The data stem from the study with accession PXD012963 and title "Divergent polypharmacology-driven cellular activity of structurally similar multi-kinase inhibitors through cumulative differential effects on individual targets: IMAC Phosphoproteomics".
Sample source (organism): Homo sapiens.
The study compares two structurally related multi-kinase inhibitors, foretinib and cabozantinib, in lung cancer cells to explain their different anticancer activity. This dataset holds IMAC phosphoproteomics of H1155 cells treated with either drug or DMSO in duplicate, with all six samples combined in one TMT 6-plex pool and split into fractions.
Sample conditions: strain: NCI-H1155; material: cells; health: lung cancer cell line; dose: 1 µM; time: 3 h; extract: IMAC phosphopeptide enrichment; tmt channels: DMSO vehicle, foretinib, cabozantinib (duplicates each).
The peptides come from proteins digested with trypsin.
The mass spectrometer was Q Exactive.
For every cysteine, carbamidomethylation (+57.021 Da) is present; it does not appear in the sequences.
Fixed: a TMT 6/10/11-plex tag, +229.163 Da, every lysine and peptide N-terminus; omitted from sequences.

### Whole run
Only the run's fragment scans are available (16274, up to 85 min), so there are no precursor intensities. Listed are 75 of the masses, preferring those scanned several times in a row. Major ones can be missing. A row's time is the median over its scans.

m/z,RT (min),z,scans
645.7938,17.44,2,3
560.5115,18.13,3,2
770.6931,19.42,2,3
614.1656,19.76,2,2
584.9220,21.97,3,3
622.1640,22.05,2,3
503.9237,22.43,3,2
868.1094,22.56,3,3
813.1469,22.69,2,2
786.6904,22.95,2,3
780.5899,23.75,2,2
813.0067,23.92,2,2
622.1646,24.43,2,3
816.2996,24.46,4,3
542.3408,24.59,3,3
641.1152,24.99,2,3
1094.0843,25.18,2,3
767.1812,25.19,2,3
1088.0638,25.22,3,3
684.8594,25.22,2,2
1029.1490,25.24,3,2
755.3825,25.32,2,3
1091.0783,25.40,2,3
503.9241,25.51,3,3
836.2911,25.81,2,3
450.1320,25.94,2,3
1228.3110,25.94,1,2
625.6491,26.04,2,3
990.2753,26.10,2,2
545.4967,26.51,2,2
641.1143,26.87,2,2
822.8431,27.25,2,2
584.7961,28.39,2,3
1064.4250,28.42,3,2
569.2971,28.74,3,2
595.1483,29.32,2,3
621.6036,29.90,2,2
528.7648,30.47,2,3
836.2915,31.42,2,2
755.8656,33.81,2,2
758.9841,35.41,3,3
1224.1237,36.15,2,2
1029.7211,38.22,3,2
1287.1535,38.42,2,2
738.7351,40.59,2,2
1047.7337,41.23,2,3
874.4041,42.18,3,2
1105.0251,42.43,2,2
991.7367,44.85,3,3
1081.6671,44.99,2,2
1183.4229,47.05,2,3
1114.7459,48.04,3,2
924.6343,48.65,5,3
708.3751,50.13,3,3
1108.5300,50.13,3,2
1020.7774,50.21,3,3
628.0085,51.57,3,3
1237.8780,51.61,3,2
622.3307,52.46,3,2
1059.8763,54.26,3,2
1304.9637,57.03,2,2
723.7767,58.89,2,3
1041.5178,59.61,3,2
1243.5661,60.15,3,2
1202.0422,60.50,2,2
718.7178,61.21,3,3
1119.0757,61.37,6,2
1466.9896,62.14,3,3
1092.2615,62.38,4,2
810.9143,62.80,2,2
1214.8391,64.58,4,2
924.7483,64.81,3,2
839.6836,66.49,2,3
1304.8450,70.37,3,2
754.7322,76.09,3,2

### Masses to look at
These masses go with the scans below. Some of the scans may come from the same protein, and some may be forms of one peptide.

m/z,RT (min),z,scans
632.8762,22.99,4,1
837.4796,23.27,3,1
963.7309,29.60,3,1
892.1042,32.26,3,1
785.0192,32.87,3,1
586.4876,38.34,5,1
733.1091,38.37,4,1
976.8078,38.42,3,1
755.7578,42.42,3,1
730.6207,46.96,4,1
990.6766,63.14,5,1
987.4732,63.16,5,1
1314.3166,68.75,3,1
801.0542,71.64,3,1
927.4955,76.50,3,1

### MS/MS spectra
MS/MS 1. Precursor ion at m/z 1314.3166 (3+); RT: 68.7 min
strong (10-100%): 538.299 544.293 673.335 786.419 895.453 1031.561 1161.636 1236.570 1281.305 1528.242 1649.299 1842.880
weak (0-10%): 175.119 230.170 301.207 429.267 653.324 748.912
Call: AQDEIPALSVSRPQTGLS(+79.97)FLGPEPEDLEDLYSR with an M+2 precursor (confidence 60%); alternatively AQDEIPALSVSRPQT(+79.97)GLSFLGPEPEDLEDLYSR with an M+2 precursor (confidence 10%); alternatively AQDEIPALS(+79.97)VSRPQTGLSFLGPEPEDLEDLYSR with an M+2 precursor (confidence 10%); alternatively AQDEIPALSVS(+79.97)RPQTGLSFLGPEPEDLEDLYSR with an M+2 precursor (confidence 10%)
The site of the modification is ambiguous.
Protein: 26S proteasome regulatory subunit 6B (PSMC4, P43686)
Peak assignments, taking the likeliest candidate: 175.119: y1+, 538.299: y4+, 653.324: y5+, 895.453: y7+, 1236.570: y10+, 301.207: b1+, 429.267: b2+, 544.293: b3+, 673.335: b4+, 786.419: b5+, 748.912: b12++, 1031.561: b18-H3PO4++, 1161.636: b20-H3PO4++, 230.170: cleaved tag

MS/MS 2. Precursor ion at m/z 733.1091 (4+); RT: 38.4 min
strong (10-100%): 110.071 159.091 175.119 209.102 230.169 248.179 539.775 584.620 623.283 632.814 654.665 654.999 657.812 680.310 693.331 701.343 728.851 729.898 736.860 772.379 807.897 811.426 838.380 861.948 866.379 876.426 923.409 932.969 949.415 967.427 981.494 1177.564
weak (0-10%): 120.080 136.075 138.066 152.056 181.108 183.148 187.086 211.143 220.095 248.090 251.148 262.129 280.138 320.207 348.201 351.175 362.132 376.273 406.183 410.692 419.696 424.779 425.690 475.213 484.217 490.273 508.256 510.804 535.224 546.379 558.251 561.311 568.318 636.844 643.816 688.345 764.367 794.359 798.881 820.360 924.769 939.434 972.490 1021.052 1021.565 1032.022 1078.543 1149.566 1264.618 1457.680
Call: DYDGWTPLHAAAHWGKEEACR with an M+1 precursor (confidence 99%)
Protein: Protein phosphatase 1 regulatory subunit 12A (PPP1R12A, O14974)
Peak assignments: 175.119: y1+, 406.183: y3+, 535.224: y4+, 1078.543: y7+, 539.775: y7++, 1264.618: y8+, 632.814: y8++, 701.343: y9++, 736.860: y10++, 772.379: y11++, 807.897: y12++, 876.426: y13++, 584.620: y13+++, 932.969: y14++, 981.494: y15++, 654.665: y15+++, 1032.022: y16++, 688.345: y16+++, 508.256: b2+, 623.283: b3+, 866.379: b5+, 967.427: b6+, 1177.564: b8+, 657.812: b9++, 693.331: b10++, 728.851: b11++, 764.367: b12++, 972.490: y15-H2O++, 949.415: b6-H2O+, 939.434: a6+, 1149.566: a8+, 181.108: internal HA-CO, 183.148: internal PL-CO, 209.102: internal HA, 211.143: internal PL, 251.148: internal LH, 280.138: internal HAA, 348.201: internal PLH, 351.175: internal HAAA, 490.273: internal PLHAA, 561.311: internal PLHAAA, 110.071: imm H, 136.075: imm Y, 159.091: imm W, 230.169: cleaved tag, 654.999: y15+++ 13C

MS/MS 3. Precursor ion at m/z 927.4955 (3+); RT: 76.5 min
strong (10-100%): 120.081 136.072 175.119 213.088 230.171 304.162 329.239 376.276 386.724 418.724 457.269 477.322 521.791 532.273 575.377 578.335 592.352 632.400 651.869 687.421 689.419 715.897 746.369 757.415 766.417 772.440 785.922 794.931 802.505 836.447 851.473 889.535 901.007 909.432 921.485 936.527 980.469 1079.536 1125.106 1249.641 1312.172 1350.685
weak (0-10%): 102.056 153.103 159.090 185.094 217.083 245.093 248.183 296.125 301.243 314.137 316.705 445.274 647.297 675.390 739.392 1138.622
Call: VAERLDEIFQTGLVAYVDLDER (confidence 99%)
Protein: Heterogeneous nuclear ribonucleoprotein R (HNRNPR, O43390)
Peak assignments: 175.119: y1+, 304.162: y2+, 532.273: y4+, 647.297: y5+, 746.369: y6+, 909.432: y7+, 980.469: y8+, 1079.536: y9+, 1249.641: y11+, 1350.685: y12+, 329.239: b1+, 457.269: b6++, 521.791: b7++, 578.335: b8++, 651.869: b9++, 715.897: b10++, 766.417: b11++, 794.931: b12++, 851.473: b13++, 901.007: b14++, 936.527: b15++, 1125.106: b18++, 1138.622: b8-NH3+, 757.415: b11-H2O++, 785.922: b12-H2O++, 301.243: a1+, 921.485: precursor-H2O+++, 102.056: imm E, 120.081: imm F, 230.171: cleaved tag

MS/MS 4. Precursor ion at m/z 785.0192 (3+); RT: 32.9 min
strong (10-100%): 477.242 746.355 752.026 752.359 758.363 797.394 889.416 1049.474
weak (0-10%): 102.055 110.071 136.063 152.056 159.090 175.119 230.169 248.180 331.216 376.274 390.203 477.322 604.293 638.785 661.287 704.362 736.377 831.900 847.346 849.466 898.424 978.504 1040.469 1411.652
Call: TFNGSIELCRADS(+79.97)DSSQR with an M+1 precursor (confidence 95%)
Protein: Rho guanine nucleotide exchange factor 2 (ARHGEF2, Q92974)
Peak assignments: 175.119: y1+, 390.203: y3+, 477.242: y4+, 331.216: b1+, 736.377: b5+, 849.466: b6+, 978.504: b7+, 704.362: b10++, 797.394: b12++, 661.287: y6-H3PO4+, 847.346: y8-H3PO4+, 638.785: y11-H3PO4++, 831.900: b13-H3PO4++, 889.416: b14-H3PO4++, 1040.469: b17-H3PO4++, 752.026: precursor-H3PO4+++, 102.055: imm E, 230.169: cleaved tag, 752.359: precursor-H3PO4+++ 13C

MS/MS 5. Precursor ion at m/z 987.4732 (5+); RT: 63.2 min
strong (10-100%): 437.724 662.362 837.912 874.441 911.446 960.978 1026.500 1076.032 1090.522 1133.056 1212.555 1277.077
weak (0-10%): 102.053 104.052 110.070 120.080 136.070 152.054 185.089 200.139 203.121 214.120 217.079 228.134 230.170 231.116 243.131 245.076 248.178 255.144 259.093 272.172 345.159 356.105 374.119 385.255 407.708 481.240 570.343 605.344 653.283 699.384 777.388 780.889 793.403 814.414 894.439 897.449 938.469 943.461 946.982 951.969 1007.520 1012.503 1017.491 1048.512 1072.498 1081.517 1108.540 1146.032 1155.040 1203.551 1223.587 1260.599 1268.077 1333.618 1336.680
Call: FAESTEISELSHNFVMVNLEDEEEPKDEDFSPDGGYIPR with an M+3 precursor (confidence 95%); alternatively FAESTEISELSHNFVMVN(+0.98)LEDEEEPKDEDFSPDGGYIPR with an M+2 precursor (confidence 5%)
Either deamidation, or the instrument picked a heavier isotope.
Protein: Thioredoxin domain-containing protein 12 (TXNDC12, O95881)
Peak assignments, taking the likeliest candidate: 272.172: y2+, 385.255: y3+, 605.344: y5+, 662.362: y6+, 777.388: y7+, 874.441: y8+, 437.724: y8++, 481.240: y9++, 1108.540: y10+, 1090.522: y17++, 1155.040: y18++, 1212.555: y19++, 1277.077: y20++, 1333.618: y21++, 894.439: b6+, 1007.520: b7+, 1223.587: b9+, 1336.680: b10+, 780.889: b12++, 837.912: b13++, 911.446: b14++, 960.978: b15++, 1026.500: b16++, 1076.032: b17++, 1133.056: b18++, 255.144: y2-NH3+, 943.461: y9-H2O+, 1081.517: y17-H2O++, 1146.032: y18-H2O++, 1203.551: y19-H2O++, 1268.077: y20-H2O++, 951.969: b15-H2O++, 1017.491: b16-H2O++, 200.139: internal NL-CO, 203.121: internal VM-CO, 214.120: internal VN, 228.134: internal NL, 231.116: internal VM, 245.076: internal ED, 259.093: internal EE, 345.159: internal MVN, 374.119: internal EDE, 570.343: internal PKD, 699.384: internal EPKD, 814.414: internal PKDED, 102.053: imm E, 104.052: imm M, 110.070: imm H, 120.080: imm F, 230.170: cleaved tag

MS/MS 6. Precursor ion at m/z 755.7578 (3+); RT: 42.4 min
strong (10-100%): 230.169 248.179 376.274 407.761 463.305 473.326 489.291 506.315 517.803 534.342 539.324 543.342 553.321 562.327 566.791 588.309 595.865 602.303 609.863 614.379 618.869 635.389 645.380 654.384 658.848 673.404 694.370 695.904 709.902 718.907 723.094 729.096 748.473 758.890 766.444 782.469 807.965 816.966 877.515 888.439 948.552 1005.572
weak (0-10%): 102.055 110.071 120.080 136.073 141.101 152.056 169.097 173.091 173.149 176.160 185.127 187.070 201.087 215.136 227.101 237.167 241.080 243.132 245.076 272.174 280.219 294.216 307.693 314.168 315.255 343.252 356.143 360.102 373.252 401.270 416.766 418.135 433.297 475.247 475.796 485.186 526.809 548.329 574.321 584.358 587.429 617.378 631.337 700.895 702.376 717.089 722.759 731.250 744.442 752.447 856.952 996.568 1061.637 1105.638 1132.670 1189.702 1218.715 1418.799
Call: KTGS(+79.97)YGALAEITASK with an M+1 precursor (confidence 98%)
Protein: Protein phosphatase 1 regulatory subunit 12A (PPP1R12A, O14974)
Peak assignments: 376.274: y1+, 463.305: y2+, 534.342: y3+, 635.389: y4+, 748.473: y5+, 877.515: y6+, 948.552: y7+, 1061.637: y8+, 1132.670: y9+, 1189.702: y10+, 587.429: b1+, 294.216: b1++, 373.252: b3++, 566.791: b6++, 602.303: b7++, 658.848: b8++, 694.370: b9++, 758.890: b10++, 617.378: y4-H2O+, 407.761: b4-H3PO4++, 489.291: b5-H3PO4++, 517.803: b6-H3PO4++, 1105.638: b7-H3PO4+, 553.321: b7-H3PO4++, 1218.715: b8-H3PO4+, 609.863: b8-H3PO4++, 645.380: b9-H3PO4++, 1418.799: b10-H3PO4+, 709.902: b10-H3PO4++, 766.444: b11-H3PO4++, 816.966: b12-H3PO4++, 856.952: b12-H2O++, 722.759: precursor-H3PO4+++, 173.091: internal TA, 185.127: internal AL, 201.087: internal AE, 215.136: internal IT, 243.132: internal EI, 314.168: internal LAE, 102.055: imm E, 136.073: imm Y, 230.169: cleaved tag, 723.094: precursor-H3PO4+++ 13C

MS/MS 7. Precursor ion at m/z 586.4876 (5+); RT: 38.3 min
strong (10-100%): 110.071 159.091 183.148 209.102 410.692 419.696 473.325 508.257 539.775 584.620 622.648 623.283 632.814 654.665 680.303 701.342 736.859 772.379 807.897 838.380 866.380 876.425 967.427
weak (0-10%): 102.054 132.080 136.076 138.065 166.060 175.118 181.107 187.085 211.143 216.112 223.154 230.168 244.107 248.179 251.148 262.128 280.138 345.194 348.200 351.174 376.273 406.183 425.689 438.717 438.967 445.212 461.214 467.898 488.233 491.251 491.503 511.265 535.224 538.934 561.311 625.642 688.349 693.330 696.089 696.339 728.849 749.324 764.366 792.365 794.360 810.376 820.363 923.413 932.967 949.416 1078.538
Call: DYDGWTPLHAAAHWGKEEACR (confidence 99%)
Protein: Protein phosphatase 1 regulatory subunit 12A (PPP1R12A, O14974)
Peak assignments: 175.118: y1+, 406.183: y3+, 535.224: y4+, 511.265: y6++, 1078.538: y7+, 539.775: y7++, 632.814: y8++, 701.342: y9++, 467.898: y9+++, 736.859: y10++, 772.379: y11++, 807.897: y12++, 538.934: y12+++, 876.425: y13++, 584.620: y13+++, 932.967: y14++, 654.665: y15+++, 688.349: y16+++, 345.194: b1+, 508.257: b2+, 623.283: b3+, 680.303: b4+, 866.380: b5+, 967.427: b6+, 693.330: b10++, 728.849: b11++, 764.366: b12++, 949.416: b6-H2O+, 181.107: internal HA-CO, 183.148: internal PL-CO, 209.102: internal HA, 211.143: internal PL, 216.112: internal GW-CO, 223.154: internal LH-CO, 244.107: internal GW, 251.148: internal LH, 280.138: internal HAA, 348.200: internal PLH, 351.174: internal HAAA, 561.311: internal PLHAAA, 102.054: imm E, 110.071: imm H, 136.076: imm Y, 159.091: imm W, 230.168: cleaved tag

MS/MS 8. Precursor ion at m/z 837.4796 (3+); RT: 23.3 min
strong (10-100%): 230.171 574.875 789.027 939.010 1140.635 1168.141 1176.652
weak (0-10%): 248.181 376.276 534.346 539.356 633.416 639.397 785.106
Call: KEEEEEEASKVASK with an M+1 precursor (confidence 90%)
Protein: Alpha-internexin (INA, Q16352)
Peak assignments: 376.276: y1+, 534.346: y3+, 633.416: y4+, 539.356: y6++, 574.875: y7++, 639.397: y8++, 939.010: b10++, 230.171: cleaved tag

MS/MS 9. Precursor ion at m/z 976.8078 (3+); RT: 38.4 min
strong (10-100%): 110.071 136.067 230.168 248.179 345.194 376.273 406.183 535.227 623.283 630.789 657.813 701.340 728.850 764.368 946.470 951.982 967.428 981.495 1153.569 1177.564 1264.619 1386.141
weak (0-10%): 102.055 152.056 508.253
The same neutral mass as scan 7, at another charge and at about the same time. Recurring here: scan 7's b2+, b3+, b6+, b11++, b12++, y3+, y4+ and y9++.
Call: DYDGWTPLHAAAHWGKEEACR (confidence 99%)
Protein: Protein phosphatase 1 regulatory subunit 12A (PPP1R12A, O14974)
Peak assignments: 406.183: y3+, 535.227: y4+, 1264.619: y8+, 701.340: y9++, 981.495: y15++, 1153.569: y18++, 345.194: b1+, 508.253: b2+, 623.283: b3+, 967.428: b6+, 1177.564: b8+, 657.813: b9++, 728.850: b11++, 764.368: b12++, 102.055: imm E, 110.071: imm H, 230.168: cleaved tag

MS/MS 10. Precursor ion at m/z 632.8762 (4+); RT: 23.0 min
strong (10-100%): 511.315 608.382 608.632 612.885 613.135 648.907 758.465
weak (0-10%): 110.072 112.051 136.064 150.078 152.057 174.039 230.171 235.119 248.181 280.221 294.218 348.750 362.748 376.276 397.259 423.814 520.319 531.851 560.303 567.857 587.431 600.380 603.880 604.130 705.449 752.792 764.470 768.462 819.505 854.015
Call: KHS(+79.97)LDLPHSELKK (confidence 99%)
Protein: Microtubule-associated serine/threonine-protein kinase 2 (MAST2, Q6P0Q8)
Peak assignments: 376.276: y1+, 423.814: y3++, 531.851: y5++, 600.380: y6++, 648.907: y7++, 705.449: y8++, 819.505: y10++, 587.431: b1+, 294.218: b1++, 362.748: b2++, 560.303: b5++, 854.015: y11-H3PO4++, 397.259: b3-H3PO4++, 511.315: b5-H3PO4++, 567.857: b6-H3PO4++, 608.382: precursor-H3PO4++++, 235.119: internal PH, 110.072: imm H, 230.171: cleaved tag, 608.632: precursor-H3PO4++++ 13C

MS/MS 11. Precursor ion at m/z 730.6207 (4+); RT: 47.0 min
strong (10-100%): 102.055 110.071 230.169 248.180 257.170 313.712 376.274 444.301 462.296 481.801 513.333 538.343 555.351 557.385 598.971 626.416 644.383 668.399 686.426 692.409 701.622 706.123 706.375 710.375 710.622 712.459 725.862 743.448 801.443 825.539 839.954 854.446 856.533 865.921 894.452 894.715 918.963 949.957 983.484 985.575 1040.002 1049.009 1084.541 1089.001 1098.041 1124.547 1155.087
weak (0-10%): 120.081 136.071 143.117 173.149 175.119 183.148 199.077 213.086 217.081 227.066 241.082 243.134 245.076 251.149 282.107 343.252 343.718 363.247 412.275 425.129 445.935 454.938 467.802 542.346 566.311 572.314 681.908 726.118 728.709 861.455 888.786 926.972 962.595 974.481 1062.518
Call: LTLEGLEEDDDDRVS(+79.97)PTVLHK (confidence 99%)
Protein: Glycerophosphocholine phosphodiesterase GPCPD1 (GPCPD1, Q9NPB8)
Peak assignments: 376.274: y1+, 513.333: y2+, 257.170: y2++, 626.416: y3+, 313.712: y3++, 363.247: y4++, 462.296: y6++, 343.252: b1+, 444.301: b2+, 557.385: b3+, 686.426: b4+, 743.448: b5+, 856.533: b6+, 985.575: b7+, 865.921: b13++, 681.908: y10-H3PO4++, 854.446: y13-H3PO4++, 918.963: y14-H3PO4++, 983.484: y15-H3PO4++, 949.957: b15-H3PO4++, 1049.009: b17-H3PO4++, 1155.087: b19-H3PO4++, 706.123: precursor-H3PO4++++, 726.118: precursor-H2O++++, 217.081: internal ED-CO, 227.066: internal ED-H2O, 243.134: internal LE, 245.076: internal ED, 251.149: internal LH, 102.055: imm E, 110.071: imm H, 230.169: cleaved tag, 706.375: precursor-H3PO4++++ 13C

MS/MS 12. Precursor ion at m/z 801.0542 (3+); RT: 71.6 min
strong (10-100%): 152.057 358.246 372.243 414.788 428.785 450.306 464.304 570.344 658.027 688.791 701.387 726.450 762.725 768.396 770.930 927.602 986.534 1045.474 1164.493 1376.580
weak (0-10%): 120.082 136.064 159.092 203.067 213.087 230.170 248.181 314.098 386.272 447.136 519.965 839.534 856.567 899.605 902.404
Call: RPLFLAPDFDRWLDES(+79.97)D (confidence 99%)
Protein: Very-long-chain (3R)-3-hydroxyacyl-CoA dehydratase 3 (HACD3, Q9P035)
Peak assignments: 386.272: b1+, 372.243: b4++, 856.567: b5+, 428.785: b5++, 927.602: b6+, 464.304: b6++, 570.344: b8++, 701.387: b10++, 986.534: b14++, 203.067: y2-H3PO4+, 447.136: y4-H3PO4+, 902.404: y7-H3PO4+, 1164.493: y9-H3PO4+, 1376.580: y11-H3PO4+, 688.791: y11-H3PO4++, 726.450: b4-NH3+, 839.534: b5-NH3+, 770.930: b11-NH3++, 899.605: a6+, 768.396: precursor-H3PO4+++, 213.087: internal PD, 120.082: imm F, 159.092: imm W, 230.170: cleaved tag

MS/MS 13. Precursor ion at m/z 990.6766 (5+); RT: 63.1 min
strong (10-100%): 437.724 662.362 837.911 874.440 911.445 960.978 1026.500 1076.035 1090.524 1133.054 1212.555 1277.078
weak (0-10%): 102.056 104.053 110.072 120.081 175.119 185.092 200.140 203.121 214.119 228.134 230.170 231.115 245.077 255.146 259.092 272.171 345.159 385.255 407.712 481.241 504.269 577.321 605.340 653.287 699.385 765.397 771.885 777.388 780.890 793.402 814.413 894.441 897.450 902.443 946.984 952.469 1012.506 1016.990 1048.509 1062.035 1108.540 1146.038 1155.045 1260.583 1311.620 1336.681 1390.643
Call: FAESTEISELSHNFVM(+15.99)VNLEDEEEPKDEDFSPDGGYIPR with an M+3 precursor (confidence 95%)
Protein: Thioredoxin domain-containing protein 12 (TXNDC12, O95881)
Peak assignments: 175.119: y1+, 272.171: y2+, 385.255: y3+, 605.340: y5+, 662.362: y6+, 777.388: y7+, 874.440: y8+, 437.724: y8++, 481.241: y9++, 1108.540: y10+, 1090.524: y17++, 1155.045: y18++, 1212.555: y19++, 1277.078: y20++, 1390.643: y22++, 577.321: b3+, 765.397: b5+, 894.441: b6+, 1336.681: b10+, 780.890: b12++, 837.911: b13++, 911.445: b14++, 960.978: b15++, 255.146: y2-NH3+, 1016.990: y16-H2O++, 1146.038: y18-H2O++, 771.885: b12-H2O++, 902.443: b14-H2O++, 952.469: b15-NH3++, 185.092: internal SP, 200.140: internal NL-CO, 214.119: internal VN, 228.134: internal NL, 245.077: internal ED, 259.092: internal EE, 699.385: internal EPKD, 814.413: internal PKDED, 102.056: imm E, 104.053: imm M, 110.072: imm H, 120.081: imm F, 230.170: cleaved tag

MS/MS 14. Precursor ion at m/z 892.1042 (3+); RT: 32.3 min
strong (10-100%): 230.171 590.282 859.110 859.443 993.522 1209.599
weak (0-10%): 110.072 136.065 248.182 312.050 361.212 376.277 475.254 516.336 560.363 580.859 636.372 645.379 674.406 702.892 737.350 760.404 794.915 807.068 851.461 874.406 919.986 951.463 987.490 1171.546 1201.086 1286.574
Call: MNDFHIS(+79.97)DDEEKNPSK with an M+1 precursor (confidence 99%)
Protein: Microtubule-associated protein 9 (MAP9, Q49MG5)
Peak assignments: 376.277: y1+, 560.363: y3+, 674.406: y4+, 516.336: y5++, 580.859: y6++, 645.379: y7++, 702.892: y8++, 760.404: y9++, 361.212: b1+, 475.254: b2+, 590.282: b3+, 737.350: b4+, 874.406: b5+, 987.490: b6+, 636.372: y7-H2O++, 794.915: y10-H3PO4++, 851.461: y11-H3PO4++, 919.986: y12-H3PO4++, 993.522: y13-H3PO4++, 1171.546: b8-H3PO4+, 1286.574: b9-H3PO4+, 951.463: b12-H3PO4++, 859.110: precursor-H3PO4+++, 110.072: imm H, 230.171: cleaved tag, 859.443: precursor-H3PO4+++ 13C

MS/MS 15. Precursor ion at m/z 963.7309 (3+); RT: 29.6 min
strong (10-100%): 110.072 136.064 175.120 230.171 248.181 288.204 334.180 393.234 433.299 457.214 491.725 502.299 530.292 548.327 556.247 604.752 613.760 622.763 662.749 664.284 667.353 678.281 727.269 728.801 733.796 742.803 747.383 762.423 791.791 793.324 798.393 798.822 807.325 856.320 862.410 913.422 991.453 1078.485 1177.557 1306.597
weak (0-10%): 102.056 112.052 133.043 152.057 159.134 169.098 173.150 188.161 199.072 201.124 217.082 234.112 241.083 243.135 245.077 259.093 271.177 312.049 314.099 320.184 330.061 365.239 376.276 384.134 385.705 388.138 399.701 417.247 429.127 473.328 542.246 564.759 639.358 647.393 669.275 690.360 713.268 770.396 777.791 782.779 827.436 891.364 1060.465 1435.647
Call: YHHMDS(+79.97)EDEEEVSEDGCLEIR with an M+1 precursor (confidence 99%)
Protein: Microtubule-associated serine/threonine-protein kinase 2 (MAST2, Q6P0Q8)
Peak assignments: 175.120: y1+, 288.204: y2+, 417.247: y3+, 690.360: y5+, 747.383: y6+, 862.410: y7+, 991.453: y8+, 1078.485: y9+, 1177.557: y10+, 1306.597: y11+, 1435.647: y12+, 393.234: b1+, 530.292: b2+, 667.353: b3+, 334.180: b3++, 798.393: b4+, 399.701: b4++, 913.422: b5+, 457.214: b5++, 662.749: b8++, 727.269: b9++, 791.791: b10++, 856.320: b11++, 271.177: y2-NH3+, 1060.465: y9-H2O+, 491.725: b6-H3PO4++, 556.247: b7-H3PO4++, 613.760: b8-H3PO4++, 678.281: b9-H3PO4++, 742.803: b10-H3PO4++, 782.779: b10-H2O++, 807.325: b11-H3PO4++, 365.239: a1+, 502.299: a2+, 639.358: a3+, 770.396: a4+, 199.072: internal SE-H2O, 217.082: internal SE, 241.083: internal EE-H2O, 243.135: internal LE, 245.077: internal ED, 259.093: internal EE, 384.134: internal HMD, 388.138: internal EEE, 102.056: imm E, 110.072: imm H, 133.043: imm C(cam), 230.171: cleaved tag

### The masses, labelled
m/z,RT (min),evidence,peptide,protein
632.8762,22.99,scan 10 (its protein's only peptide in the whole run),KHS(+79.97)LDLPHSELKK,MAST2 (rests on one peptide)
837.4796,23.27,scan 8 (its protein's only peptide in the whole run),KEEEEEEASKVASK with an M+1 precursor,INA (rests on one peptide)
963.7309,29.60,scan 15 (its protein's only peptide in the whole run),YHHMDS(+79.97)EDEEEVSEDGCLEIR with an M+1 precursor,MAST2 (rests on one peptide)
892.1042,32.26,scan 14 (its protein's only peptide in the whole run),MNDFHIS(+79.97)DDEEKNPSK with an M+1 precursor,MAP9 (rests on one peptide)
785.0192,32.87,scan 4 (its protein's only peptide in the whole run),TFNGSIELCRADS(+79.97)DSSQR with an M+1 precursor,ARHGEF2 (rests on one peptide)
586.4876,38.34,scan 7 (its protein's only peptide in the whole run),DYDGWTPLHAAAHWGKEEACR,PPP1R12A (rests on one peptide)
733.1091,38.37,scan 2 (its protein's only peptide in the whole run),DYDGWTPLHAAAHWGKEEACR with an M+1 precursor,PPP1R12A (rests on one peptide)
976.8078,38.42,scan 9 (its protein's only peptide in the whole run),DYDGWTPLHAAAHWGKEEACR,PPP1R12A (rests on one peptide)
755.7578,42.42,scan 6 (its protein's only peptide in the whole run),KTGS(+79.97)YGALAEITASK with an M+1 precursor,PPP1R12A (rests on one peptide)
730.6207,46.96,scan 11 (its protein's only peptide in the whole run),LTLEGLEEDDDDRVS(+79.97)PTVLHK,GPCPD1 (rests on one peptide)
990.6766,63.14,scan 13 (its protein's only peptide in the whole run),FAESTEISELSHNFVM(+15.99)VNLEDEEEPKDEDFSPDGGYIPR with an M+3 precursor,TXNDC12 (rests on one peptide)
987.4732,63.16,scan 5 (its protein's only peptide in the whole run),FAESTEISELSHNFVMVNLEDEEEPKDEDFSPDGGYIPR with an M+3 precursor,TXNDC12 (rests on one peptide)
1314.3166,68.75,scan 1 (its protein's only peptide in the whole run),AQDEIPALSVSRPQTGLS(+79.97)FLGPEPEDLEDLYSR with an M+2 precursor (site uncertain),PSMC4 (rests on one peptide)
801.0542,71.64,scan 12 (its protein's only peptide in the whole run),RPLFLAPDFDRWLDES(+79.97)D,HACD3 (rests on one peptide)
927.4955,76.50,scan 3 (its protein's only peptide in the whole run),VAERLDEIFQTGLVAYVDLDER,HNRNPR (rests on one peptide)

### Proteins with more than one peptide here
- Scans 2, 6, 7 and 9: 2 peptides of Protein phosphatase 1 regulatory subunit 12A (PPP1R12A, O14974). These scans cover residues 229-249 and 442-456 of its 1030 residues.
- Scans 10 and 15: 2 peptides of Microtubule-associated serine/threonine-protein kinase 2 (MAST2, Q6P0Q8). These scans cover residues 820-840 and 1427-1439 of its 1798 residues.